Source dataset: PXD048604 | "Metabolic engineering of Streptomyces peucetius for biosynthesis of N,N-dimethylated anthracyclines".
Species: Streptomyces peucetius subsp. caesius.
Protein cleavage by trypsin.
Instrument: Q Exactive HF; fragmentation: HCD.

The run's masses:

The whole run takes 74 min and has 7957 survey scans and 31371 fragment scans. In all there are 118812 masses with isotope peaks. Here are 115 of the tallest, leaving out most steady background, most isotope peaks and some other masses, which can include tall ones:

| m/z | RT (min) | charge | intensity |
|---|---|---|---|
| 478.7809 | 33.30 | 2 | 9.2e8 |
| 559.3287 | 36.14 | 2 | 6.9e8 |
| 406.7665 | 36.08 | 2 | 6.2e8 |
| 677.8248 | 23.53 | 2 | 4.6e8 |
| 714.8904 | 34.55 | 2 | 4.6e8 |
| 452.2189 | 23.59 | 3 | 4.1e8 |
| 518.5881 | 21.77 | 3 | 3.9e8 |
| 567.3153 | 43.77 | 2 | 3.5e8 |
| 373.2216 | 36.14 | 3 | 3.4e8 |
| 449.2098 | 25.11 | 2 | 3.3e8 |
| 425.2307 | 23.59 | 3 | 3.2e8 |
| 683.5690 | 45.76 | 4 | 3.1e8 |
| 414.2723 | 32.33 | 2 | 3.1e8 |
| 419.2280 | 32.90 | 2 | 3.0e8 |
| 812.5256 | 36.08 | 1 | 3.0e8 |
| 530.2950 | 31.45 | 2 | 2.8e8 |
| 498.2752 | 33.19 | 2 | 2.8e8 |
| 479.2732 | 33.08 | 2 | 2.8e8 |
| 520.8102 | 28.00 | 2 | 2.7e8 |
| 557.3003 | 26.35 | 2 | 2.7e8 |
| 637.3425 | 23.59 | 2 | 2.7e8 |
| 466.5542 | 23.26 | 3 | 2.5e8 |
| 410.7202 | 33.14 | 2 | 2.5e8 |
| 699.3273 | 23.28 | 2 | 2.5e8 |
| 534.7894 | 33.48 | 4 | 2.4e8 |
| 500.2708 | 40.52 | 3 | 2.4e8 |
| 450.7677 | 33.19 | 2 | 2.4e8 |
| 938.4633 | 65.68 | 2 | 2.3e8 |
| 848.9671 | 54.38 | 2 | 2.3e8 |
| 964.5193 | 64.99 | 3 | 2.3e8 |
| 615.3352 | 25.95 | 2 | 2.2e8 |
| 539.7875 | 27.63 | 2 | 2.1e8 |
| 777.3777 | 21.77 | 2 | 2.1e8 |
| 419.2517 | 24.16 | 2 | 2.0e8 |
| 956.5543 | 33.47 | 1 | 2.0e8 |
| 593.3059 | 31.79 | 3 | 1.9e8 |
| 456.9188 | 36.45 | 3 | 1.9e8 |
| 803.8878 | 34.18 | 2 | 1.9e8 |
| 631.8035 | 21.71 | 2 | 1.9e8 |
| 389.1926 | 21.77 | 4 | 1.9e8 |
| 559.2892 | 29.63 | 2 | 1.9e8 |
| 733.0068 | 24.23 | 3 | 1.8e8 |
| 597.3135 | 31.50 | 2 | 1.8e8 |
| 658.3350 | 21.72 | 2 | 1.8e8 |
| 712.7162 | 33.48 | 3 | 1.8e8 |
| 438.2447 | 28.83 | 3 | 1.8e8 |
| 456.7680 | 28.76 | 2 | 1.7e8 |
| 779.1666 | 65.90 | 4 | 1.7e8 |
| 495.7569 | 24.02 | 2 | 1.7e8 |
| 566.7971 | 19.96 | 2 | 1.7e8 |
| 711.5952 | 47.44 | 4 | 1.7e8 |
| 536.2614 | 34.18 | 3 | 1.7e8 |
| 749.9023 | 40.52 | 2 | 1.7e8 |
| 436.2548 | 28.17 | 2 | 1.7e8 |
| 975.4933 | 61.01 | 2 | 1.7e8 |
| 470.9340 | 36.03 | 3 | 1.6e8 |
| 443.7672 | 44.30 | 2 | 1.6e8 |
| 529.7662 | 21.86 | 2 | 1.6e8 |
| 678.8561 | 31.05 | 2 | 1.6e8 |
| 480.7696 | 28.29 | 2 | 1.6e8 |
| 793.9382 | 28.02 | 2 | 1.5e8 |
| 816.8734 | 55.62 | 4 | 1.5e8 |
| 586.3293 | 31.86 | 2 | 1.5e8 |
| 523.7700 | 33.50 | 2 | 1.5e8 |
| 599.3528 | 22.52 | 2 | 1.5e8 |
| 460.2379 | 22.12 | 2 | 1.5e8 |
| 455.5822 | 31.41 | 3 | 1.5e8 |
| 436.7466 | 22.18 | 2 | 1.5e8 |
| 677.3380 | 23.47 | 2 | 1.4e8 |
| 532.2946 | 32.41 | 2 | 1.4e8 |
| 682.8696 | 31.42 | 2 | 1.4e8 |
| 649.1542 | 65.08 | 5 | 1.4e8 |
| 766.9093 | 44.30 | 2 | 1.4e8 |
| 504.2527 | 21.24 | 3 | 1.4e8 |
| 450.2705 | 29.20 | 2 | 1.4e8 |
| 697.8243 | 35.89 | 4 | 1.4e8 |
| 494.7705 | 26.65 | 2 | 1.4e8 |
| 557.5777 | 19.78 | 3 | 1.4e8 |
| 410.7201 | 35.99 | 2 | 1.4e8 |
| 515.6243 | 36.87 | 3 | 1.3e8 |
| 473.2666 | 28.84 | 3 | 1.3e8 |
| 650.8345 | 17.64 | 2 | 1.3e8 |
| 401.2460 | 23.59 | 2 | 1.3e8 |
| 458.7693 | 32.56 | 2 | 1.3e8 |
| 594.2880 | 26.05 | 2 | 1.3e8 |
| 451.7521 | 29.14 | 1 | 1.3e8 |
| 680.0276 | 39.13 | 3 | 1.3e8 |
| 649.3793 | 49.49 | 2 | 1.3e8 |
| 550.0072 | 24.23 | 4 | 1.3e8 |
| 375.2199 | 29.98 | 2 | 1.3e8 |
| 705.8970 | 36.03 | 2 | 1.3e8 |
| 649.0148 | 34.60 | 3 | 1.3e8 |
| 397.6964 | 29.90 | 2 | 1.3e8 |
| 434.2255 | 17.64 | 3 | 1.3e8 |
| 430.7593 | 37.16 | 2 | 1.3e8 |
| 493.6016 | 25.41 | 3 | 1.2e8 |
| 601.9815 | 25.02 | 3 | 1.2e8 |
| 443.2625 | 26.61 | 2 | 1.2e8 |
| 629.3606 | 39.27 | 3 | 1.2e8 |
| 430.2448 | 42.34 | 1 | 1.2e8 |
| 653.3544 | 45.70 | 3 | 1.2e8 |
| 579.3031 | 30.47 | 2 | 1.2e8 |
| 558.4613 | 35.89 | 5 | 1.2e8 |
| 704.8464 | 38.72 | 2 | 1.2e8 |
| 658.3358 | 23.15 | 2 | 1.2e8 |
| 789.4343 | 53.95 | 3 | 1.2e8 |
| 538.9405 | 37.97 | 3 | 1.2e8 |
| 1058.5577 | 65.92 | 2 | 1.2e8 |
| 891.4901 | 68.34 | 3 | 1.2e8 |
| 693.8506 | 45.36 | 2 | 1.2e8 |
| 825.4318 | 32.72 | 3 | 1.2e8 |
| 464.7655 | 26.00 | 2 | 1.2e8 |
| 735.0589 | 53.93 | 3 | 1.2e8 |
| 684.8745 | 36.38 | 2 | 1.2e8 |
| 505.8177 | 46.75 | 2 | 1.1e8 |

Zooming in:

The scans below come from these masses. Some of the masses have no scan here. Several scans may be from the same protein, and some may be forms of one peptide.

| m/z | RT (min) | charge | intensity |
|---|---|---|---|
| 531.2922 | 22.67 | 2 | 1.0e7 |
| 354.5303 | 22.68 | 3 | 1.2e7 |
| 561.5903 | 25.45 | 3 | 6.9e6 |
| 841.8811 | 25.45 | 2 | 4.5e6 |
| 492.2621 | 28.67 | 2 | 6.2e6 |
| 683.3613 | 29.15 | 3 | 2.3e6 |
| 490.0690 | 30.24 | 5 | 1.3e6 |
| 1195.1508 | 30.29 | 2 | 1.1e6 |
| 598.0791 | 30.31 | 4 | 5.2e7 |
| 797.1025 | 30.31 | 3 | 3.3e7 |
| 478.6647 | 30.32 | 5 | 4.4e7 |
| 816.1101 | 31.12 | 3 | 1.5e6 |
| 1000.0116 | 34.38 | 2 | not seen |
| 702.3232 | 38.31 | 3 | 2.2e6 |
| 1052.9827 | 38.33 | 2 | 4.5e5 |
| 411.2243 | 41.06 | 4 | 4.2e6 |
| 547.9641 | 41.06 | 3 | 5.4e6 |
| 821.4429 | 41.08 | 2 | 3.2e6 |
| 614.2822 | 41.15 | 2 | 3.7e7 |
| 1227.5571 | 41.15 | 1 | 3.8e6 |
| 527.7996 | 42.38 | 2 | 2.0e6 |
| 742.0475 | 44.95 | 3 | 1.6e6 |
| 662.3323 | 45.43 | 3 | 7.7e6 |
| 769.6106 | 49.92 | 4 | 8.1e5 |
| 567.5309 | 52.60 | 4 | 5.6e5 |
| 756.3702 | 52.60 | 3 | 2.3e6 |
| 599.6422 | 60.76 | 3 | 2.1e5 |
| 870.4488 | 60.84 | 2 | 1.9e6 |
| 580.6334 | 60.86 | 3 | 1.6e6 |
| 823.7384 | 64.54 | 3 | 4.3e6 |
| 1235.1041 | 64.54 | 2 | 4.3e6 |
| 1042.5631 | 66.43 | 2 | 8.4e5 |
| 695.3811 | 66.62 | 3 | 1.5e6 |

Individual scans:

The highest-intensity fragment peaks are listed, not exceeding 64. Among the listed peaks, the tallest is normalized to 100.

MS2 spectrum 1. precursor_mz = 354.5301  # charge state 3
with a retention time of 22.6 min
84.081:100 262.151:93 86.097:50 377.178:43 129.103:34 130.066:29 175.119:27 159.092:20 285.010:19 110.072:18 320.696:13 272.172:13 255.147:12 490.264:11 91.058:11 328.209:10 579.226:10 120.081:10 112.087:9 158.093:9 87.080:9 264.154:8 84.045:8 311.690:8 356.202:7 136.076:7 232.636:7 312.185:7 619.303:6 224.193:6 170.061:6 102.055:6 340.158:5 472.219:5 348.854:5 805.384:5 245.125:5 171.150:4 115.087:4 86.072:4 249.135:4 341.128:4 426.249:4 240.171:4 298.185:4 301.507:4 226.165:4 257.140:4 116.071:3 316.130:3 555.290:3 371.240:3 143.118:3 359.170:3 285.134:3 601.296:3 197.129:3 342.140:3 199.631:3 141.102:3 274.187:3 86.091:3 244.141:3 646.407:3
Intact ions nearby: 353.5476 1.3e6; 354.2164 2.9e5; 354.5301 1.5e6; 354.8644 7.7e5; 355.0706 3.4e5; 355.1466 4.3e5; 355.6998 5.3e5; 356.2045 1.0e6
Ions assigned:
y1 +R: 175.119
y2 +S: 262.151
y3 +D: 377.178
y4 +L: 490.264
y5 +E: 619.303
y6 +W: 805.384
b2²⁺ +KK: 129.103
y1-NH3: 158.093
y2-H2O: 244.141
y2-NH3: 245.125
y3-H2O: 359.170
y5-H2O: 601.296
b2-NH3: 240.171
b3-NH3: 426.249
b4-NH3: 555.290
prec-NH3³⁺: 348.854
int WE: 316.130
imm. E-H2O: 84.045
imm. K-NH3: 84.081
imm. L/I: 86.097
imm. E: 102.055
imm. R-NH3: 112.087
imm. W: 159.092
Interpretation: KKWELDSR (prob. 0.99)
Protein: Sulfurtransferase (OGH68_16885, A0ABY6I7M7)

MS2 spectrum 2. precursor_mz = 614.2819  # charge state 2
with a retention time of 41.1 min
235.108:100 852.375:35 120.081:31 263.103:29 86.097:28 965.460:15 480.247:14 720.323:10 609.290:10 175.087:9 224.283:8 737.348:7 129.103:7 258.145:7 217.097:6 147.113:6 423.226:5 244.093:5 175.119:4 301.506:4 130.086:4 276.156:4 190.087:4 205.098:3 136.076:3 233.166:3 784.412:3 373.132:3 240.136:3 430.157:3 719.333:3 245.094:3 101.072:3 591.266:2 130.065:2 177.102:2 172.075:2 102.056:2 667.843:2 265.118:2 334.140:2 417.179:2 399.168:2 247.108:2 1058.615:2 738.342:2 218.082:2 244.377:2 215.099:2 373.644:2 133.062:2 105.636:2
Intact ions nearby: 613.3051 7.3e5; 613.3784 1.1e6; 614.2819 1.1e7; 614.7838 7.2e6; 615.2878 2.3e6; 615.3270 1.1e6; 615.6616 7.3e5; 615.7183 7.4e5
Ions assigned:
y1 +K: 147.113
y2 +E: 276.156
y3 +F: 423.226
y4 +G: 480.247
y5 +E: 609.290
y6 +Q: 737.348
y7 +D: 852.375
y8 +I: 965.460
b2 +DF: 263.103
y1-H2O: 129.103
y1-NH3: 130.086
y2-H2O: 258.145
y6-H2O: 719.333
y6-NH3: 720.323
b2-H2O: 245.094
a2: 235.108
int GF-CO: 177.102
int GF: 205.098
int DQ: 244.093
int EGF: 334.140
int DQEG: 430.157
imm. L/I: 86.097
imm. Q: 101.072
imm. E: 102.056
imm. F: 120.081
Interpretation: DFIDQEGFEK (prob. 0.99)
Protein: Sulfurtransferase (OGH68_16885, A0ABY6I7M7)

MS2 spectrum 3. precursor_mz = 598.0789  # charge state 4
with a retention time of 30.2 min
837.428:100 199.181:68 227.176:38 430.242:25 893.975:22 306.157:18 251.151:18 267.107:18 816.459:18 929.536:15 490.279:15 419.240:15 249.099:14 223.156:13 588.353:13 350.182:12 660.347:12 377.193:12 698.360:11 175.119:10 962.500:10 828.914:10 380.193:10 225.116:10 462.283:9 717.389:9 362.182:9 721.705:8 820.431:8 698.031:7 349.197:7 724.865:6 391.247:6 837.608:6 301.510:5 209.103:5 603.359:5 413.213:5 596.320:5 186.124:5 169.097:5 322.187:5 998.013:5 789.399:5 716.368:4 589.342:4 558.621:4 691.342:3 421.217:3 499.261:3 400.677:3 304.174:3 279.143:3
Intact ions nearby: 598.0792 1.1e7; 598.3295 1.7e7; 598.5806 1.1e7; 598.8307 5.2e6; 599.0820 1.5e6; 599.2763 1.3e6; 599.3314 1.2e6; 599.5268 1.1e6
Ions assigned:
y1 +R: 175.119
y4 +PSA: 430.242
y8: 820.431
y11²⁺ +SQR: 596.320
y12²⁺ +Q: 660.347
y13²⁺ +E: 724.865
y15²⁺ +PQ: 837.428
y15³⁺: 558.621
y16²⁺ +L: 893.975
y17²⁺ +H: 962.500
y18²⁺ +A: 998.013
y19³⁺ +P: 698.031
y20³⁺ +A: 721.705
b2 +LL: 227.176
b6: 603.359
y4-NH3: 413.213
y13-NH3²⁺: 716.368
y15-NH3²⁺: 828.914
b9-H2O²⁺: 462.283
a2: 199.181
int AP: 169.097
int AH: 209.103
int HL-CO: 223.156
int HL: 251.151
int PAH: 306.157
int AHL: 322.187
int APAH: 377.193
int PAHL: 419.240
int HVPS: 421.217
y19³⁺ M+1: 698.360
Interpretation: LLAPAHLPQEQSQRPGHVPSAR (prob. 0.99)
Protein: Sulfurtransferase (OGH68_16885, A0ABY6I7M7)

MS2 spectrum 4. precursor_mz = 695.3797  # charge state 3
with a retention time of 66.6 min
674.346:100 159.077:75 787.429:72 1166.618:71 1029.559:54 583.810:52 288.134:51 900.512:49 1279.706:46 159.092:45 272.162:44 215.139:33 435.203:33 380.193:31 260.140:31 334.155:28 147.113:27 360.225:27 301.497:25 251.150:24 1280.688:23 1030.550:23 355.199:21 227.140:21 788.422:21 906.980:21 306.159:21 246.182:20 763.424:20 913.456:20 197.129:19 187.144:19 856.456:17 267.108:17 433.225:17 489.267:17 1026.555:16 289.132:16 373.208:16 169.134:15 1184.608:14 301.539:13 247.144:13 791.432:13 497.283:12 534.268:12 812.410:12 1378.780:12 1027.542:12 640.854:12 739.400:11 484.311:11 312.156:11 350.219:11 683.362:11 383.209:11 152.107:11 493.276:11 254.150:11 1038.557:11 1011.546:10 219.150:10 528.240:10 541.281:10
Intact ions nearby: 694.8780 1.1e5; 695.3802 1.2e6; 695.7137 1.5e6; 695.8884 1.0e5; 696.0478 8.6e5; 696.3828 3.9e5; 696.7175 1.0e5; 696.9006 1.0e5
Ions assigned:
y1 +K: 147.113
y2 +V: 246.182
y3 +N: 360.225
y4 +E: 489.267
y6 +GQ: 674.346
y7 +L: 787.429
y8 +L: 900.512
y9 +E: 1029.559
y10 +H: 1166.618
y10²⁺: 583.810
y11 +L: 1279.706
y12 +V: 1378.780
y13²⁺ +F: 763.424
y14²⁺ +W: 856.456
y15²⁺ +T: 906.980
b2 +SA: 159.077
b3 +L: 272.162
b4 +T: 373.208
b10: 1184.608
y9-H2O: 1011.546
b3-H2O: 254.150
b4-H2O: 355.199
b5-H2O: 541.281
int LT-CO: 187.144
int LT-H2O: 197.129
int LT: 215.139
int FV-CO: 219.150
int FV: 247.144
int LH: 251.150
int TW-CO: 260.140
int HE: 267.108
int TW: 288.134
int WF-CO: 306.159
int WF: 334.155
int VLH: 350.219
int LHE: 380.193
int WFV: 433.225
int TWF: 435.203
int LHEL: 493.276
int TWFV: 534.268
imm. W: 159.092
Interpretation: SALTWFVLHELLGQENVK (prob. 0.99)
Protein: Sulfurtransferase (OGH68_16885, A0ABY6I7M7)

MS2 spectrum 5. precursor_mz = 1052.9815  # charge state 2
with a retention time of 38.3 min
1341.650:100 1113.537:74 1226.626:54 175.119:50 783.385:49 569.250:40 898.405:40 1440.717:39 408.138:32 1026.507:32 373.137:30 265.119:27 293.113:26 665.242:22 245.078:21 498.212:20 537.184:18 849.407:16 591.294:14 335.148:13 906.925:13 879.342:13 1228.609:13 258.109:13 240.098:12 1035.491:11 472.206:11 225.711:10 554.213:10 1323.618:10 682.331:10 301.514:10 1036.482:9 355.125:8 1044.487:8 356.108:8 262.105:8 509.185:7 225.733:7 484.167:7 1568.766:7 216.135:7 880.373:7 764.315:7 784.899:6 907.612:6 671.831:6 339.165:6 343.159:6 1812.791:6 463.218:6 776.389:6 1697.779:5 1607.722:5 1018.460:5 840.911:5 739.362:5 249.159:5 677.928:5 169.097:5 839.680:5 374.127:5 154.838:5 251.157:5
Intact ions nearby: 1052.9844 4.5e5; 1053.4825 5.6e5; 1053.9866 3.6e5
Ions assigned:
y1 +R: 175.119
y2 +C(cam): 335.148
y3 +Y: 498.212
y4 +A: 569.250
y5 +I: 682.331
y6 +T: 783.385
y7 +D: 898.405
y8 +K: 1026.507
y9 +S: 1113.537
y10 +L: 1226.626
y11 +D: 1341.650
y12 +V: 1440.717
y13 +Q: 1568.766
y13²⁺: 784.899
y14²⁺ +E: 849.407
y15²⁺ +D: 906.925
b2 +YE: 293.113
b3 +D: 408.138
b4 +E: 537.184
b5 +Q: 665.242
b6 +V: 764.315
b7 +D: 879.342
b14: 1607.722
y11-H2O: 1323.618
y13-NH3²⁺: 776.389
y14-NH3²⁺: 840.911
a2: 265.119
a4: 509.185
int SK: 216.135
int EQ-H2O: 240.098
int ED: 245.078
int EQ: 258.109
int QVD: 343.159
int DEQ-H2O: 355.125
int DEQ: 373.137
int DEQV: 472.206
Interpretation: YEDEQVDLSKDTIAYC(cam)R (prob. 0.99)
Protein: Sulfurtransferase (OGH68_16885, A0ABY6I7M7)

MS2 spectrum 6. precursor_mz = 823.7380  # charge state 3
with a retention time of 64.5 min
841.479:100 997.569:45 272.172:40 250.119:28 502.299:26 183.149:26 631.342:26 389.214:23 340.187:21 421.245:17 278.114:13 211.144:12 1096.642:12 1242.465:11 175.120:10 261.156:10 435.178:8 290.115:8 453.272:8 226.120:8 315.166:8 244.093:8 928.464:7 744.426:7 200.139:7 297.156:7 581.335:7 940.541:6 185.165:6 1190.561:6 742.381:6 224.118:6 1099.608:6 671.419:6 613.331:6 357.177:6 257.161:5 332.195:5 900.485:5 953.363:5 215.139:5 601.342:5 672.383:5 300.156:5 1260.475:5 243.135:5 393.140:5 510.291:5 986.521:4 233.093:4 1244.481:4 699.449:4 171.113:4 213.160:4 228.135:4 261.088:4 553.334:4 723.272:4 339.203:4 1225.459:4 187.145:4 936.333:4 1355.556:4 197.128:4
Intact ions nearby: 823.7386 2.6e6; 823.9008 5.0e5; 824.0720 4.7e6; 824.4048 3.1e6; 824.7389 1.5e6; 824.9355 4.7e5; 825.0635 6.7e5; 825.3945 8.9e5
Ions assigned:
y2 +NK: 261.156
y3 +A: 332.195
y4 +G: 389.214
y5 +L: 502.299
y6 +E: 631.342
y7 +I: 744.426
y8 +P: 841.479
y8²⁺: 421.245
y9 +V: 940.541
y10 +G: 997.569
y11 +V: 1096.642
b2 +NY: 278.114
b3 +D: 393.140
b6 +GSW: 723.272
b8 +TE: 953.363
b11 +YGS: 1260.475
y3-NH3: 315.166
y5-NH3²⁺: 243.135
y6-H2O: 613.331
b2-NH3: 261.088
b8-NH3: 936.333
b11-H2O: 1242.465
b12-H2O: 1355.556
a2: 250.119
int LG: 171.113
int PI-CO: 183.149
int LV-CO: 185.165
int VP: 197.128
int PI: 211.144
int LV: 213.160
int ELG: 300.156
int PIE: 340.187
int PIEL: 453.272
int PIELG: 510.291
Interpretation: NYDGSWTEYGSLVGVPIELGANK (prob. 0.99)
Protein: Sulfurtransferase (OGH68_16885, A0ABY6I7M7)

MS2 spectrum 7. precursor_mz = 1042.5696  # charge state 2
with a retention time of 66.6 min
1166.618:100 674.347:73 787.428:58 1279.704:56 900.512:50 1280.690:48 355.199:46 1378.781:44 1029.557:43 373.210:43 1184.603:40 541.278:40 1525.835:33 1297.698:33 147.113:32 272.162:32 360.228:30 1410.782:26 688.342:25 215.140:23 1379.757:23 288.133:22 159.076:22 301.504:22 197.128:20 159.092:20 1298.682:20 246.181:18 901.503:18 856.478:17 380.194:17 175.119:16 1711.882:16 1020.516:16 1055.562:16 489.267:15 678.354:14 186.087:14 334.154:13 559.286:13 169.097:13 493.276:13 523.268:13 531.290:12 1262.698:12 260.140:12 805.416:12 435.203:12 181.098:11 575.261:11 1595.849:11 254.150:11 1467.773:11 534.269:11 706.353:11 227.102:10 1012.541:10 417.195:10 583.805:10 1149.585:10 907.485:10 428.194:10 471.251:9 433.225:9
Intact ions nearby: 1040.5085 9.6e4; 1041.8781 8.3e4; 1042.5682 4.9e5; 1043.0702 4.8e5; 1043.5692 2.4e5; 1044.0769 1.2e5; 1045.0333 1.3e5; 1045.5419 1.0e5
The same neutral mass as scan 4, at another charge and at about the same time. The peaks in common include scan 4's y6, y7, y8, y9, y10, y10²⁺, y11 and y12.
Ions assigned:
y1 +K: 147.113
y2 +V: 246.181
y3 +N: 360.228
y4 +E: 489.267
y6 +GQ: 674.347
y7 +L: 787.428
y8 +L: 900.512
y9 +E: 1029.557
y10 +H: 1166.618
y10²⁺: 583.805
y11 +L: 1279.704
y12 +V: 1378.781
y13 +F: 1525.835
y14²⁺ +W: 856.478
b2 +SA: 159.076
b3 +L: 272.162
b4 +T: 373.210
b5 +W: 559.286
b6 +F: 706.353
b7 +V: 805.416
b9 +LH: 1055.562
b10 +E: 1184.603
b11 +L: 1297.698
b12 +L: 1410.782
b13 +G: 1467.773
b14 +Q: 1595.849
y4-H2O: 471.251
y9-NH3: 1012.541
y10-NH3: 1149.585
y11-NH3: 1262.698
b3-H2O: 254.150
b4-H2O: 355.199
b5-H2O: 541.278
b6-H2O: 688.342
a5: 531.290
int GQ: 186.087
int LT-H2O: 197.128
int LT: 215.140
int TW-CO: 260.140
int TW: 288.133
int WF: 334.154
int LHE: 380.194
int TWF-H2O: 417.195
int WFV: 433.225
int TWF: 435.203
int LHEL: 493.276
int TWFV: 534.269
imm. W: 159.092
Interpretation: SALTWFVLHELLGQENVK (prob. 0.99)
Protein: Sulfurtransferase (OGH68_16885, A0ABY6I7M7)

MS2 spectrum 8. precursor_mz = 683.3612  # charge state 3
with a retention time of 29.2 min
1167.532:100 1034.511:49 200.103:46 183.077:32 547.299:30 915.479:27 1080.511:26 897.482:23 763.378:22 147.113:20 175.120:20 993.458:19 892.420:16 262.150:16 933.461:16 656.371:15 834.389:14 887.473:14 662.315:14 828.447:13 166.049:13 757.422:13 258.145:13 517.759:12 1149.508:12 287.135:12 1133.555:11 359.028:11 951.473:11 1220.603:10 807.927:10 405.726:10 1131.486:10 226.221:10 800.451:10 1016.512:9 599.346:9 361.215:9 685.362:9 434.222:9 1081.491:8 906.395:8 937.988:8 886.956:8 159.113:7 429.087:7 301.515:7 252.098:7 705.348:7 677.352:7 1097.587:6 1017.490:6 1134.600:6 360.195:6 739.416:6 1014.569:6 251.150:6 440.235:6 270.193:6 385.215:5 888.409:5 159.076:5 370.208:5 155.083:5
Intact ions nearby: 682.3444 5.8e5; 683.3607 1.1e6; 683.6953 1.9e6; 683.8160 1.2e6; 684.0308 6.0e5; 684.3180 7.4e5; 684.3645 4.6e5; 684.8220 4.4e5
Ions assigned:
y1 +K: 147.113
y4 +GTE: 434.222
y6 +RD: 705.348
y7 +E: 834.389
y8 +V: 933.461
y9 +T: 1034.511
y9²⁺: 517.759
y11 +SV: 1220.603
b2 +IR: 270.193
b3 +D: 385.215
b5 +TI: 599.346
b6 +G: 656.371
b7 +T: 757.422
b8 +A: 828.447
b9 +S: 915.479
b10 +V: 1014.569
b15²⁺: 807.927
b17²⁺ +GT: 886.956
b18²⁺ +E: 951.473
y2-H2O: 258.145
y9-H2O: 1016.512
y9-NH3: 1017.490
b7-H2O: 739.416
b7-H2O²⁺: 370.208
b8-H2O²⁺: 405.726
b9-H2O: 897.482
b11-H2O: 1097.587
prec-H2O³⁺: 677.352
Interpretation: IRDTIGTASVTVERDGTEK (prob. 0.99)
Protein: Site-2 protease family protein (OGH68_26915, A0ABY6ICJ6)

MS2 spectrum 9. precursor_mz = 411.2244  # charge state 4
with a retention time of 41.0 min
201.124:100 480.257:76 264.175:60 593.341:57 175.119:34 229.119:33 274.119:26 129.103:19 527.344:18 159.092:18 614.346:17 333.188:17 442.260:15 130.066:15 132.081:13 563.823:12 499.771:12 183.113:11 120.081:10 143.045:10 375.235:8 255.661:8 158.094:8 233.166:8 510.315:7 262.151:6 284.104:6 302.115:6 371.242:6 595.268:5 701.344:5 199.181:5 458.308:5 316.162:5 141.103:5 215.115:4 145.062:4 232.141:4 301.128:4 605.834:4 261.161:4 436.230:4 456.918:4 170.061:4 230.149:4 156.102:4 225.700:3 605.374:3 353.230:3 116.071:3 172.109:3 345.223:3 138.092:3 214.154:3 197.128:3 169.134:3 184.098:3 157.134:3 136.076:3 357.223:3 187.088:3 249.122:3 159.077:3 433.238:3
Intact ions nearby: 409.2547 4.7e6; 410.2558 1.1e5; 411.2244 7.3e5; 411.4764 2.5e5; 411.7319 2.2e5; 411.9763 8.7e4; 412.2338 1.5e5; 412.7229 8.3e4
Ions assigned:
y1 +R: 175.119
y4 +PVR: 527.344
y4²⁺: 264.175
y7²⁺ +LQD: 442.260
y8²⁺ +D: 499.771
y9²⁺ +K: 563.823
y10²⁺ +T: 614.346
b2 +ID: 229.119
y1-NH3: 158.094
y4-NH3: 510.315
y4-NH3²⁺: 255.661
y10-NH3²⁺: 605.834
a2: 201.124
int PV-CO: 169.134
int PV: 197.128
int TK: 230.149
int DW-CO: 274.119
int DW: 302.115
int PVR: 353.230
imm. W: 159.092
Interpretation: IDWTKDLQDPVRR (prob. 0.99)
Protein: Sulfurtransferase (OGH68_16885, A0ABY6I7M7)

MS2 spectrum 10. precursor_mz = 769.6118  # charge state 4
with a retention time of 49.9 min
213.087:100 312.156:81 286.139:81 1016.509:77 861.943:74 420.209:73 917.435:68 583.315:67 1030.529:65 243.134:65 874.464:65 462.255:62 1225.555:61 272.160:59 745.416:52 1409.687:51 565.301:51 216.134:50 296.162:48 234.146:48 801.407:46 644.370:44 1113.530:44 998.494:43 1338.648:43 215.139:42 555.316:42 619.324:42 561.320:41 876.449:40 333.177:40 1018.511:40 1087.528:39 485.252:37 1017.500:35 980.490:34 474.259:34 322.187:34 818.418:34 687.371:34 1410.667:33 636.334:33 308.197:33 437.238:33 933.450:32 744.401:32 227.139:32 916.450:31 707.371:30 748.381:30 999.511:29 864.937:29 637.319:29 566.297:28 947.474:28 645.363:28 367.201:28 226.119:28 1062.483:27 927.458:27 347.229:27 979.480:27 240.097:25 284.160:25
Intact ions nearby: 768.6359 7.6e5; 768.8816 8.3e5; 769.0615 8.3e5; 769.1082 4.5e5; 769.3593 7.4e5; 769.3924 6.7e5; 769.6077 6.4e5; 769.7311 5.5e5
Ions assigned:
y2 +SK: 234.146
y3 +L: 347.229
y4 +D: 462.255
y5 +V: 561.320
y7 +EQ: 818.418
y8 +D: 933.450
y9 +E: 1062.483
y10 +Y: 1225.555
y11 +L: 1338.648
y12 +A: 1409.687
y2-H2O: 216.134
y5-H2O²⁺: 272.160
y7-NH3: 801.407
Interpretation: NANDDGTFKSDEELKALYEDEQVDLSK selected as M+2 (prob. 0.85)
Protein: Sulfurtransferase (OGH68_16885, A0ABY6I7M7)

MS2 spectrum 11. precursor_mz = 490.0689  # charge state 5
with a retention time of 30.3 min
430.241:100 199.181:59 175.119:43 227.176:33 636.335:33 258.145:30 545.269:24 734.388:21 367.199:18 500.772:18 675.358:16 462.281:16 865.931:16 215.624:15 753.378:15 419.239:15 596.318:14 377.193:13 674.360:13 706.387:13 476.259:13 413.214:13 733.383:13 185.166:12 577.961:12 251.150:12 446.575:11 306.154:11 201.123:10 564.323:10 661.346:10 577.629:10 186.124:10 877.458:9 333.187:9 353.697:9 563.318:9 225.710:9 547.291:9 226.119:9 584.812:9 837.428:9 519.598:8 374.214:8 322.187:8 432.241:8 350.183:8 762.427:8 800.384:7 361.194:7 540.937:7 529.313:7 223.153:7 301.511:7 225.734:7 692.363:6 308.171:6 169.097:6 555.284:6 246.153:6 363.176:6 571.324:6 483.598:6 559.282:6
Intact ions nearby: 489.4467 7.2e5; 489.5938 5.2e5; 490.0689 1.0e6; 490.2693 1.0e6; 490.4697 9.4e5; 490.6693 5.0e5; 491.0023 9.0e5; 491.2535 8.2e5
Ions assigned:
y1 +R: 175.119
y2 +A: 246.153
y3 +S: 333.187
y4 +P: 430.241
y4²⁺: 215.624
y5 +V: 529.313
y8 +PGH(cam): 877.458
y13²⁺: 753.378
y14³⁺ +Q: 545.269
y15²⁺ +P: 865.931
y15³⁺: 577.629
b2 +LL: 227.176
b20³⁺: 734.388
y4-NH3: 413.214
b9-H2O²⁺: 462.281
a2: 199.181
int AP: 169.097
int HL-CO: 223.153
int PQ: 226.119
int HL: 251.150
int PAH: 306.154
int AHL: 322.187
int APAH: 377.193
int PAHL: 419.239
int HLPQ: 476.259
y15³⁺ M+1: 577.961
Interpretation: LLAPAHLPQEQSQRPGH(cam)VPSAR (prob. 0.45) / LLAPAHLPQE(cam)QSQRPGHVPSAR (prob. 0.20)
Protein: Sulfurtransferase (OGH68_16885, A0ABY6I7M7), if the peptide is right

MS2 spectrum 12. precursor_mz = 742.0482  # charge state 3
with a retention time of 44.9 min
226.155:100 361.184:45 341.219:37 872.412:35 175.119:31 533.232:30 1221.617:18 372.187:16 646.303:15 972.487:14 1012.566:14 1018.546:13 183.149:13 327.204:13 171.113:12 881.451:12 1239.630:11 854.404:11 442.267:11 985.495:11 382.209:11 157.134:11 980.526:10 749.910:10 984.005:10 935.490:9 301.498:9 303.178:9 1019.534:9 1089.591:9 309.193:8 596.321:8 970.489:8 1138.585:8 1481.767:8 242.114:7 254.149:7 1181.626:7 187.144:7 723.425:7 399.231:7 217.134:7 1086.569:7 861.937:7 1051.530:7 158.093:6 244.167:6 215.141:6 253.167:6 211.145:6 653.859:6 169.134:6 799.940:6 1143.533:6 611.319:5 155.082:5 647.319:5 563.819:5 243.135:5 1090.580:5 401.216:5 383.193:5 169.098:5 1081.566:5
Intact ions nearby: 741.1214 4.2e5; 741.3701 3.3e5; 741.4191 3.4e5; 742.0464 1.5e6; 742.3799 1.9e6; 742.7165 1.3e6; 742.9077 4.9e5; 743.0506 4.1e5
Ions assigned:
y1 +R: 175.119
y3 +GE: 361.184
y5 +GD: 533.232
y7²⁺ +PL: 372.187
y8 +E: 872.412
y9 +I: 985.495
b2 +GI: 171.113
b9: 881.451
b10 +V: 980.526
b11 +T: 1081.566
b12 +G: 1138.585
b13 +T: 1239.630
b15 +IE: 1481.767
y1-NH3: 158.093
y8-H2O: 854.404
b13-H2O: 1221.617
b13-H2O²⁺: 611.319
int IDGP: 383.193
Interpretation: GIDGPIRGDVTGTIEPLGDGER (prob. 0.99)

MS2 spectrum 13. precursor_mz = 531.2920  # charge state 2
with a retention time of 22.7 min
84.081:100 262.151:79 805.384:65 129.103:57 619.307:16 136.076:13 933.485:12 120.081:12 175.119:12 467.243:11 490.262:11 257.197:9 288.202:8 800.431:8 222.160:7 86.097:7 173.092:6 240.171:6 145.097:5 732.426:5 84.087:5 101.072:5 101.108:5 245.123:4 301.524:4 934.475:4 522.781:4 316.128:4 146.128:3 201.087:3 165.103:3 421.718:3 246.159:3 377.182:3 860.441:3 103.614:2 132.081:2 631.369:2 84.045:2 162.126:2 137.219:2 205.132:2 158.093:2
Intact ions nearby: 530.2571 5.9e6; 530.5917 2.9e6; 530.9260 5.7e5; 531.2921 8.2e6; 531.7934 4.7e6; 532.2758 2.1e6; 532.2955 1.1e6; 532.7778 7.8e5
The same neutral mass as scan 1, at another charge and at about the same time. The peaks in common include scan 1's y1, y2, y3, y4, y5 and y6.
Ions assigned:
y1 +R: 175.119
y2 +S: 262.151
y3 +D: 377.182
y4 +L: 490.262
y5 +E: 619.307
y6 +W: 805.384
y7 +K: 933.485
y7²⁺: 467.243
b2 +KK: 257.197
b6: 800.431
y1-NH3: 158.093
y2-NH3: 245.123
b2-NH3: 240.171
a1: 101.108
prec-NH3²⁺: 522.781
int WE: 316.128
imm. E-H2O: 84.045
imm. K-NH3: 84.081
imm. L/I: 86.097
Interpretation: KKWELDSR (prob. 0.99)
Protein: Sulfurtransferase (OGH68_16885, A0ABY6I7M7)

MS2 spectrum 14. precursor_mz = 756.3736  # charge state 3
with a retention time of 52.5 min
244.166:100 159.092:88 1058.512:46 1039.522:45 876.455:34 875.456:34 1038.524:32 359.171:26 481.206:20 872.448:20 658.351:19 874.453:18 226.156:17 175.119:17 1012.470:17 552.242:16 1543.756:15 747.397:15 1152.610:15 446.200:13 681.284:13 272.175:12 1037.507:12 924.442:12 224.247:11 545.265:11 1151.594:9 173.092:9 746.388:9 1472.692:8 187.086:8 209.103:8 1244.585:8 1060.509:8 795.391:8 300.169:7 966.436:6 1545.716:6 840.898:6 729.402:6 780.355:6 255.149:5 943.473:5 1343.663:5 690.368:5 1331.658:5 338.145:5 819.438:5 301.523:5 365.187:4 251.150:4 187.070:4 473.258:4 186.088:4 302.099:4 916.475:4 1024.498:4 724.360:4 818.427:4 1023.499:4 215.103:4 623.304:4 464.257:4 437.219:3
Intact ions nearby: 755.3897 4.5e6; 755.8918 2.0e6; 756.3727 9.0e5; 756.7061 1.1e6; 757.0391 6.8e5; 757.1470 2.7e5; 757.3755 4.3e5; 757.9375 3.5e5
Ions assigned:
y2 +PK: 244.166
y6: 724.360
y7 +A: 795.391
y8 +E: 924.442
y9 +V: 1023.499
b4: 446.200
b5 +V: 545.265
b6 +L: 658.351
b8 +VD: 872.448
b9 +A: 943.473
b10 +D: 1058.512
b11 +W: 1244.585
b12 +V: 1343.663
b13 +E: 1472.692
b14 +A: 1543.756
b15²⁺ +H: 840.898
b18²⁺ +IDD: 1012.470
y2-H2O: 226.156
int DA: 187.070
int AH: 209.103
int DV: 215.103
int HI: 251.150
int DAD: 302.099
int EAH: 338.145
int HIDD: 481.206
imm. W: 159.092
y9 M+1: 1024.498
Interpretation: SRSDVLVDADWVEAHIDDPK (prob. 0.99)
Protein: Sulfurtransferase (OGH68_16885, A0ABY6I7M7)

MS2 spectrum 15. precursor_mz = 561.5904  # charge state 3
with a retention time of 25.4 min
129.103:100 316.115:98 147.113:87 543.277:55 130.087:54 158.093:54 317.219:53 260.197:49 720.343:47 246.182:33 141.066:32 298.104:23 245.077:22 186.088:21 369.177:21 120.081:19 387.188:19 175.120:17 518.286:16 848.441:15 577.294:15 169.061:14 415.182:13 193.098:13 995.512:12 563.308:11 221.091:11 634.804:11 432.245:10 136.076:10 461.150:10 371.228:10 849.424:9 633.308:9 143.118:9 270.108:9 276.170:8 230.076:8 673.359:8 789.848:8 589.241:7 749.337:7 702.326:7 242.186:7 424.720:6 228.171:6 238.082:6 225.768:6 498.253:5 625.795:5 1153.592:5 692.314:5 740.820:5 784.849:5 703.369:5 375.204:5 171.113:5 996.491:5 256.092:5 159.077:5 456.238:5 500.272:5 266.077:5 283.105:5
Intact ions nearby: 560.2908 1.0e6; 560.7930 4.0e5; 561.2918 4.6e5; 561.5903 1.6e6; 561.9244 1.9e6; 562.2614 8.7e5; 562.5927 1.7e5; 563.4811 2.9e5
Ions assigned:
y1 +K: 147.113
y2 +L: 260.197
y4 +EE: 518.286
y5 +D: 633.308
y6 +S: 720.343
y7 +K: 848.441
y7²⁺: 424.720
y8 +F: 995.512
y8²⁺: 498.253
y10 +GT: 1153.592
y10²⁺: 577.294
y11²⁺ +D: 634.804
y12²⁺ +D: 692.314
y13²⁺ +N: 749.337
y14²⁺ +A: 784.849
b2 +NA: 186.088
y1-H2O: 129.103
y1-NH3: 130.087
y2-H2O: 242.186
y3-H2O: 371.228
y4-H2O: 500.272
y6-H2O: 702.326
y11-H2O²⁺: 625.795
y13-NH3²⁺: 740.820
b2-NH3: 169.061
b3-NH3: 283.105
a2: 158.093
int GT-H2O: 141.066
int GT: 159.077
int ND: 230.076
int DE: 245.077
int FK: 276.170
int SDEE: 461.150
imm. F: 120.081
Interpretation: NANDDGTFKSDEELK (prob. 0.99)
Protein: Sulfurtransferase (OGH68_16885, A0ABY6I7M7)

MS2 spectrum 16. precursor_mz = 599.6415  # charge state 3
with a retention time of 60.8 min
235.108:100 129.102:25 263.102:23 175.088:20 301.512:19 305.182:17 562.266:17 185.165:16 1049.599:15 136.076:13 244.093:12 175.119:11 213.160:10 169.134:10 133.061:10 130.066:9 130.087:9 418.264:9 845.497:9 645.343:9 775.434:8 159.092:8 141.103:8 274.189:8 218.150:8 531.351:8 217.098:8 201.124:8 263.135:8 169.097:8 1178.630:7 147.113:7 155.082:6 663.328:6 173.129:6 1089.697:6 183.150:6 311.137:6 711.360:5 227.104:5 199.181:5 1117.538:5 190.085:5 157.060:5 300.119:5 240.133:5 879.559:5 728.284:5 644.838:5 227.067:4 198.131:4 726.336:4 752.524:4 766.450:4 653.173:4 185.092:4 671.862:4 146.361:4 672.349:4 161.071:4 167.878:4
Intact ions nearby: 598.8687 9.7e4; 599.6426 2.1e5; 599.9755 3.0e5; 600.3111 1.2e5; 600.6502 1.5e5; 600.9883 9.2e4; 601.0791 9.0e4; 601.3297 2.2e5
Compared with scan 2, this peptide measures about 569.35 Da heavier. Recurring here: that scan's b2 and y1. Moved by the same mass: that scan's y4 to 1049.599 (y9 here), y5 to 1178.630 (y10 here).
Ions assigned:
y1 +K: 147.113
y2 +A: 218.150
y3 +S: 305.182
y4 +L: 418.264
y5 +L: 531.351
y9: 1049.599
y10 +E: 1178.630
y12²⁺ +DQ: 711.360
b2 +DF: 263.102
y1-H2O: 129.102
y1-NH3: 130.087
y2-NH3: 201.124
y11-NH3²⁺: 645.343
a2: 235.108
Interpretation: DFIDQEGFEK(cam)LLSAK (prob. 0.60) / DFIDQEGFE(cam)KLLSAK (prob. 0.15)
Protein: Sulfurtransferase (OGH68_16885, A0ABY6I7M7), if the peptide is right

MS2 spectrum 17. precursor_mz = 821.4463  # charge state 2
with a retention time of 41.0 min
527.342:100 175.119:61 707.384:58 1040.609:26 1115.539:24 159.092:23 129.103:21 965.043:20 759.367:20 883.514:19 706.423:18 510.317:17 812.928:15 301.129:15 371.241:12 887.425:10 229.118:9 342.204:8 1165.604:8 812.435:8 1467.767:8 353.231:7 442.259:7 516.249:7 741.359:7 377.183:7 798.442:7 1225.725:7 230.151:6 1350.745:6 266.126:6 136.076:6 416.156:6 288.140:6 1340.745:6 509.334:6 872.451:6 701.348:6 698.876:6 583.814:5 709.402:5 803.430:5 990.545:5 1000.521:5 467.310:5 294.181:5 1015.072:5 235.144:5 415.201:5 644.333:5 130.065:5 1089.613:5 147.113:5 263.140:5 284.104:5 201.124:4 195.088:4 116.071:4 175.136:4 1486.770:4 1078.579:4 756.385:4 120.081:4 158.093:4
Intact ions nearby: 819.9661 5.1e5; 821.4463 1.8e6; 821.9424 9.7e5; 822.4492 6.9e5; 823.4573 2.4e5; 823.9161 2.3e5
The same neutral mass as scan 9, in a different charge state and at about the same time. Shared peaks include that scan's b2, y1, y4 and y7²⁺.
Ions assigned:
y1 +R: 175.119
y4 +PVR: 527.342
y7 +LQD: 883.514
y7²⁺: 442.259
y11²⁺: 707.384
b2 +ID: 229.118
b3 +W: 415.201
b4 +T: 516.249
b6 +KD: 759.367
b7 +L: 872.451
b8 +Q: 1000.521
b9 +D: 1115.539
b12 +PVR: 1467.767
y1-NH3: 158.093
y4-H2O: 509.334
y4-NH3: 510.317
y11-NH3²⁺: 698.876
y12-NH3²⁺: 756.385
b6-H2O: 741.359
a2: 201.124
prec-H2O²⁺: 812.435
prec-NH3²⁺: 812.928
int TK: 230.151
int PVR: 353.231
imm. W: 159.092
Interpretation: IDWTKDLQDPVRR (prob. 0.90)
Protein: Sulfurtransferase (OGH68_16885, A0ABY6I7M7)

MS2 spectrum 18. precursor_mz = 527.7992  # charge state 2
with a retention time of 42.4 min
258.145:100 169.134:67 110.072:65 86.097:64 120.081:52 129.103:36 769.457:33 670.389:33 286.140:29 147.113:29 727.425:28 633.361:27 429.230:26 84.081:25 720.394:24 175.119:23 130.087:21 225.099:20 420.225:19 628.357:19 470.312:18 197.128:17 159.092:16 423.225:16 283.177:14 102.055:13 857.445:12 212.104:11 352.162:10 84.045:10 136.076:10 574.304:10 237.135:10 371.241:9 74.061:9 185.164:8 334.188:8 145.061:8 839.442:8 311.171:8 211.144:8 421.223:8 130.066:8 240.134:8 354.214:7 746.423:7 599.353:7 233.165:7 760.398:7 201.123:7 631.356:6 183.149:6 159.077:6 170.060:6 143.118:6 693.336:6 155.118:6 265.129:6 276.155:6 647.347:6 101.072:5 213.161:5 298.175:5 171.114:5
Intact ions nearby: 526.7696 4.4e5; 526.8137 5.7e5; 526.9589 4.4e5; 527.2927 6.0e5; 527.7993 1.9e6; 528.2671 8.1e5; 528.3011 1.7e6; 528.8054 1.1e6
Ions assigned:
y1 +R: 175.119
y3 +PV: 371.241
y4 +V: 470.312
y5 +E: 599.353
y6 +A: 670.389
y7 +V: 769.457
b2 +(cam)-DL: 286.140
y3-NH3: 354.214
a1: 145.061
a2: 258.145
imm. E-H2O: 84.045
imm. L/I: 86.097
imm. E: 102.055
Interpretation: (cam)-DLVAEVPVR (prob. 0.55) / D(cam)LVAEVPVR (prob. 0.15)
Protein: Sulfurtransferase (OGH68_16885, A0ABY6I7M7), if the peptide is right

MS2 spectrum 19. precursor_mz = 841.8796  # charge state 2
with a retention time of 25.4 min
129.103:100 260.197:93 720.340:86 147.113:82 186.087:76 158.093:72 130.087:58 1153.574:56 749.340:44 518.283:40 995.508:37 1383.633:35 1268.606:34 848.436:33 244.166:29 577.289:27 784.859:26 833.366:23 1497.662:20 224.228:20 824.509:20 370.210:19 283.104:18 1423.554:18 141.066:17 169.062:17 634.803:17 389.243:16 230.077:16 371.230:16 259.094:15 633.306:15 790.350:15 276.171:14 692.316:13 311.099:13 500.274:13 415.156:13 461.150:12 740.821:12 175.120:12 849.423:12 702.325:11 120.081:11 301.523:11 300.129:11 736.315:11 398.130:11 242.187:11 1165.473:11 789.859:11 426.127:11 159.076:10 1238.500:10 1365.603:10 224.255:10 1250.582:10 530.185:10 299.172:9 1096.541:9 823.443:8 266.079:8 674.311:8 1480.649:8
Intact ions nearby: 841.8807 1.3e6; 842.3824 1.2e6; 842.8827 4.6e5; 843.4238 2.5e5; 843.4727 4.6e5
Same neutral mass as scan 15, in a different charge state and at about the same time. Shared peaks include scan 15's y7, y8, y10, y10²⁺, y11²⁺, y12²⁺, y13²⁺ and y14²⁺.
Ions assigned:
y1 +K: 147.113
y2 +L: 260.197
y3 +E: 389.243
y4 +E: 518.283
y5 +D: 633.306
y6 +S: 720.340
y7 +K: 848.436
y8 +F: 995.508
y9 +T: 1096.541
y10 +G: 1153.574
y10²⁺: 577.289
y11 +D: 1268.606
y11²⁺: 634.803
y12 +D: 1383.633
y12²⁺: 692.316
y13 +N: 1497.662
y13²⁺: 749.340
y14²⁺ +A: 784.859
b2 +NA: 186.087
b3 +N: 300.129
b4 +D: 415.156
b5 +D: 530.185
b11: 1165.473
b13 +EE: 1423.554
y1-H2O: 129.103
y1-NH3: 130.087
y2-H2O: 242.187
y3-H2O: 371.230
y4-H2O: 500.274
y6-H2O: 702.325
y11-H2O: 1250.582
y12-H2O: 1365.603
y13-NH3: 1480.649
y13-NH3²⁺: 740.821
b2-NH3: 169.062
b3-NH3: 283.104
b4-NH3: 398.130
a2: 158.093
prec-NH3²⁺: 833.366
int GT-H2O: 141.066
int GT: 159.076
int ND: 230.077
int EE: 259.094
int FK: 276.171
int SDEE: 461.150
imm. F: 120.081
Interpretation: NANDDGTFKSDEELK (prob. 0.99)
Protein: Sulfurtransferase (OGH68_16885, A0ABY6I7M7)

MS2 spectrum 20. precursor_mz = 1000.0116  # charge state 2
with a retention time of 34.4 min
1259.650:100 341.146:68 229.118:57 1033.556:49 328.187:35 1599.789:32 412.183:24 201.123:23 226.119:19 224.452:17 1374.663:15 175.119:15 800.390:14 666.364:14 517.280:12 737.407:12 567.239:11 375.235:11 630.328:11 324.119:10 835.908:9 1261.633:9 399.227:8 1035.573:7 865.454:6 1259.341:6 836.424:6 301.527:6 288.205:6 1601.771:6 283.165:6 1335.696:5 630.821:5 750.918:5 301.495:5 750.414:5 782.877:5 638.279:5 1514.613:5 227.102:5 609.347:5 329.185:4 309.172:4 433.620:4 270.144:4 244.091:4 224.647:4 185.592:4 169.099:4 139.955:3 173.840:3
Ions assigned:
y1 +R: 175.119
y2 +L: 288.205
y3 +S: 375.235
y5 +PH: 609.347
y6 +G: 666.364
y7 +A: 737.407
y8 +Q: 865.454
y10 +PA: 1033.556
y10²⁺: 517.280
y12 +PE: 1259.650
y12²⁺: 630.328
y13 +D: 1374.663
y15 +PQ: 1599.789
y15²⁺: 800.390
y16²⁺ +A: 835.908
b2 +DL: 229.118
b3 +V: 328.187
b4 +A: 399.227
b8: 836.424
a2: 201.123
int AP: 169.099
int PQ: 226.119
int PE: 227.102
int QD: 244.091
int PQD: 341.146
int APQD: 412.183
int PQDPE: 567.239
Interpretation: DLVAPQDPEPAQAGPHSLR selected as M+1 (prob. 0.99)

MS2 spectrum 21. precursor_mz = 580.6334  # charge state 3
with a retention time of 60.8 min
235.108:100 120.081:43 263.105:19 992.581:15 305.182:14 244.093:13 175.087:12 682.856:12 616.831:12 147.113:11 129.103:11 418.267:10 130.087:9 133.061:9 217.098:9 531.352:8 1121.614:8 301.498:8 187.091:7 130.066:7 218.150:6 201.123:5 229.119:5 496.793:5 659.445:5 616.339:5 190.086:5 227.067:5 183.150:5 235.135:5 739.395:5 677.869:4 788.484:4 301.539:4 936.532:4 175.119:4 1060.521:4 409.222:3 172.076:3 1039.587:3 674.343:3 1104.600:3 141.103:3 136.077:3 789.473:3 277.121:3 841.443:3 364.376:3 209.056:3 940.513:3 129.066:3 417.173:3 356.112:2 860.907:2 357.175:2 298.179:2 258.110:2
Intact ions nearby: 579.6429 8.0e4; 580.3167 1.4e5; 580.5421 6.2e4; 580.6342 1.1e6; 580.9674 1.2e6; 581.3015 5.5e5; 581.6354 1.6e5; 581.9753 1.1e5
Compared with scan 2, this peptide measures about 512.33 Da heavier. Recurring here: that scan's b2 and y1. Moved by the same mass: that scan's y2 to 788.484 (y7 here), y4 to 992.581 (y9 here), y5 to 1121.614 (y10 here).
Ions assigned:
y1 +K: 147.113
y2 +A: 218.150
y3 +S: 305.182
y4 +L: 418.267
y5 +L: 531.352
y6 +K: 659.445
y7 +E: 788.484
y9 +GF: 992.581
y9²⁺: 496.793
y10 +E: 1121.614
y12²⁺ +DQ: 682.856
y13²⁺ +I: 739.395
b2 +DF: 263.105
y1-H2O: 129.103
y1-NH3: 130.087
y2-NH3: 201.123
y10-NH3: 1104.600
y11-H2O²⁺: 616.339
y11-NH3²⁺: 616.831
y12-NH3²⁺: 674.343
a2: 235.108
int ID: 229.119
int DQ: 244.093
int QE: 258.110
int FE: 277.121
int IDQ: 357.175
imm. F: 120.081
Interpretation: DFIDQEGFEKLLSAK (prob. 0.99)
Protein: Sulfurtransferase (OGH68_16885, A0ABY6I7M7)

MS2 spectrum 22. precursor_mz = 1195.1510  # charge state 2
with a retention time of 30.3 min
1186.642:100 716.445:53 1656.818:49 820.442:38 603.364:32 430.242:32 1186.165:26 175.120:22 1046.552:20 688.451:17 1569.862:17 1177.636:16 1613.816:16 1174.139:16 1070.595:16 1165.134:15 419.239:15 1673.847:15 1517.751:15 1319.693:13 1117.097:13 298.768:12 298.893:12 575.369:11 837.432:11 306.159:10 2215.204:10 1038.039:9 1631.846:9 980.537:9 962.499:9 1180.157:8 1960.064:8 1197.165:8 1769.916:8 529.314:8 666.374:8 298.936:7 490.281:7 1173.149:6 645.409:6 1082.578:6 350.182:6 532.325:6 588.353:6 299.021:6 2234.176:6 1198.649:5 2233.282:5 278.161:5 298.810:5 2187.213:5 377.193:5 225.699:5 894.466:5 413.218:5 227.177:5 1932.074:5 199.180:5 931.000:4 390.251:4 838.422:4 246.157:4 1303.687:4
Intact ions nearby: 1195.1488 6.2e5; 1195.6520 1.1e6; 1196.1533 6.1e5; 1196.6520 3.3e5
The same neutral mass as scan 3, in a different charge state and at about the same time. Recurring here: scan 3's b2, b6, y1, y4, y8, y15²⁺ and y17²⁺.
Ions assigned:
y1 +R: 175.120
y2 +A: 246.157
y4 +PS: 430.242
y5 +V: 529.314
y6 +H: 666.374
y8 +PG: 820.442
y12: 1319.693
y15 +PQE: 1673.847
y15²⁺: 837.432
y17²⁺ +HL: 962.499
y19²⁺ +PA: 1046.552
b2 +LL: 227.177
b6: 603.364
b7 +L: 716.445
b10 +PQE: 1070.595
b11 +Q: 1198.649
b14 +SQR: 1569.862
b17²⁺ +PGH: 931.000
b18 +V: 1960.064
b18²⁺: 980.537
b21 +PSA: 2215.204
y4-NH3: 413.218
y15-NH3: 1656.818
y16-NH3: 1769.916
y19-NH3²⁺: 1038.039
a2: 199.180
a6: 575.369
a7: 688.451
a18: 1932.074
prec-NH3²⁺: 1186.642
int PAH: 306.159
int APAH: 377.193
int PAHL: 419.239
Interpretation: LLAPAHLPQEQSQRPGHVPSAR (prob. 0.99)
Protein: Sulfurtransferase (OGH68_16885, A0ABY6I7M7)

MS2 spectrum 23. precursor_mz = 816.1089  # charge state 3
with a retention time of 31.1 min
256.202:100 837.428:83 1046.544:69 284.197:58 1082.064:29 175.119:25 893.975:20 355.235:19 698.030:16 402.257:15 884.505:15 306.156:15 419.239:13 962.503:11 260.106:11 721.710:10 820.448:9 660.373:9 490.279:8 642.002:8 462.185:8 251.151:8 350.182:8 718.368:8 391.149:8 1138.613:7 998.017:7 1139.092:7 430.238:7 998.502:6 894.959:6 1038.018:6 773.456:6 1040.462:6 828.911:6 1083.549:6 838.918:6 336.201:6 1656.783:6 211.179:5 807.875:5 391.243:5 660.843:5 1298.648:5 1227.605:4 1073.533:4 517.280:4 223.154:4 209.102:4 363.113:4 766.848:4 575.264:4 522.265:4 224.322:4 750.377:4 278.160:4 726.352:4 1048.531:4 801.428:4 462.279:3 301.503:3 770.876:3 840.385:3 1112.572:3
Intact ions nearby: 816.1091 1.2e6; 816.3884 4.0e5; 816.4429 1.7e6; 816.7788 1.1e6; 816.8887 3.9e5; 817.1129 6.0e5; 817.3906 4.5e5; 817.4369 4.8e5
Ions assigned:
y1 +R: 175.119
y4 +PSA: 430.238
y8: 820.448
y15²⁺: 837.428
y16²⁺ +L: 893.975
y17²⁺ +H: 962.503
y18²⁺ +A: 998.017
y19²⁺ +P: 1046.544
y19³⁺: 698.030
y20²⁺ +A: 1082.064
y20³⁺: 721.710
y21²⁺ +L: 1138.613
b2 +(cam)-LL: 284.197
b3 +A: 355.235
y15-NH3²⁺: 828.911
y19-NH3²⁺: 1038.018
a2: 256.202
int AH: 209.102
int HL-CO: 223.154
int HL: 251.151
int PAH: 306.156
int PAHL: 419.239
Interpretation: (cam)-LLAPAHLPQEQSQRPGHVPSAR (prob. 0.35)
Protein: Sulfurtransferase (OGH68_16885, A0ABY6I7M7), if the peptide is right

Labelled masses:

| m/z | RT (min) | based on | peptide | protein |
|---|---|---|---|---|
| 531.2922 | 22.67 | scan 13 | KKWELDSR | Sulfurtransferase (A0ABY6I7M7) |
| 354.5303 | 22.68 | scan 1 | KKWELDSR | Sulfurtransferase (A0ABY6I7M7) |
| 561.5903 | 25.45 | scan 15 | NANDDGTFKSDEELK | Sulfurtransferase (A0ABY6I7M7) |
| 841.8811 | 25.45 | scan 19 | NANDDGTFKSDEELK | Sulfurtransferase (A0ABY6I7M7) |
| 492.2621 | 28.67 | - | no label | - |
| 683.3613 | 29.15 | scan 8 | IRDTIGTASVTVERDGTEK | Site-2 protease family protein (A0ABY6ICJ6) |
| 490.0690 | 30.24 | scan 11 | LLAPAHLPQEQSQRPGH(cam)VPSAR (only a guess) | Sulfurtransferase (A0ABY6I7M7), if the peptide is right |
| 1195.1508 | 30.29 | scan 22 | LLAPAHLPQEQSQRPGHVPSAR | Sulfurtransferase (A0ABY6I7M7) |
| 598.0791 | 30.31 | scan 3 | LLAPAHLPQEQSQRPGHVPSAR | Sulfurtransferase (A0ABY6I7M7) |
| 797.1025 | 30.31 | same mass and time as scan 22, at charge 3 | LLAPAHLPQEQSQRPGHVPSAR | Sulfurtransferase (A0ABY6I7M7) |
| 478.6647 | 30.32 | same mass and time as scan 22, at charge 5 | LLAPAHLPQEQSQRPGHVPSAR | Sulfurtransferase (A0ABY6I7M7) |
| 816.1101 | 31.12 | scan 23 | (cam)-LLAPAHLPQEQSQRPGHVPSAR (only a guess) | Sulfurtransferase (A0ABY6I7M7), if the peptide is right |
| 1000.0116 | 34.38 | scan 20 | DLVAPQDPEPAQAGPHSLR selected as M+1 | - |
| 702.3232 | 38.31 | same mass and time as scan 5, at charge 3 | YEDEQVDLSKDTIAYC(cam)R | Sulfurtransferase (A0ABY6I7M7) |
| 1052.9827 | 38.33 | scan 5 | YEDEQVDLSKDTIAYC(cam)R | Sulfurtransferase (A0ABY6I7M7) |
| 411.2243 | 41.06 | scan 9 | IDWTKDLQDPVRR | Sulfurtransferase (A0ABY6I7M7) |
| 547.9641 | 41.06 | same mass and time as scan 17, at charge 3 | IDWTKDLQDPVRR | Sulfurtransferase (A0ABY6I7M7) |
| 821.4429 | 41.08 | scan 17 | IDWTKDLQDPVRR | Sulfurtransferase (A0ABY6I7M7) |
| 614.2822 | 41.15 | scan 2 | DFIDQEGFEK | Sulfurtransferase (A0ABY6I7M7) |
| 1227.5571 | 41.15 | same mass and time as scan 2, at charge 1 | DFIDQEGFEK | Sulfurtransferase (A0ABY6I7M7) |
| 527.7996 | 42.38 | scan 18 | (cam)-DLVAEVPVR (uncertain) | Sulfurtransferase (A0ABY6I7M7), if the peptide is right |
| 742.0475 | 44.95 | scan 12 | GIDGPIRGDVTGTIEPLGDGER | - |
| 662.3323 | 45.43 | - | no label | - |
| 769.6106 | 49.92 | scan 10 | NANDDGTFKSDEELKALYEDEQVDLSK selected as M+2 | Sulfurtransferase (A0ABY6I7M7) |
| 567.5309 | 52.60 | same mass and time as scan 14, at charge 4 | SRSDVLVDADWVEAHIDDPK | Sulfurtransferase (A0ABY6I7M7) |
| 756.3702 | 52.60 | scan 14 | SRSDVLVDADWVEAHIDDPK | Sulfurtransferase (A0ABY6I7M7) |
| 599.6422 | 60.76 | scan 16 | DFIDQEGFEK(cam)LLSAK (uncertain) | Sulfurtransferase (A0ABY6I7M7), if the peptide is right |
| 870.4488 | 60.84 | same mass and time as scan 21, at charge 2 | DFIDQEGFEKLLSAK | Sulfurtransferase (A0ABY6I7M7) |
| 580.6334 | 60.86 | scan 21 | DFIDQEGFEKLLSAK | Sulfurtransferase (A0ABY6I7M7) |
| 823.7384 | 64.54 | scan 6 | NYDGSWTEYGSLVGVPIELGANK | Sulfurtransferase (A0ABY6I7M7) |
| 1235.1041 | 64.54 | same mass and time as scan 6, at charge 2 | NYDGSWTEYGSLVGVPIELGANK | Sulfurtransferase (A0ABY6I7M7) |
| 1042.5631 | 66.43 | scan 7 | SALTWFVLHELLGQENVK | Sulfurtransferase (A0ABY6I7M7) |
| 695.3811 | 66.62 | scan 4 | SALTWFVLHELLGQENVK | Sulfurtransferase (A0ABY6I7M7) |

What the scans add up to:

- Scans 1, 2, 3, 4, 5, 6, 7, 9, 10, 13, 14, 15, 17, 19, 21 and 22: 11 peptides of Sulfurtransferase (OGH68_16885, A0ABY6I7M7). These scans cover residues 2-21, 45-72, 114-121, 173-194, 201-234 and 239-279 of its 279 residues. Scans 11, 16, 18 and 23 may belong here too.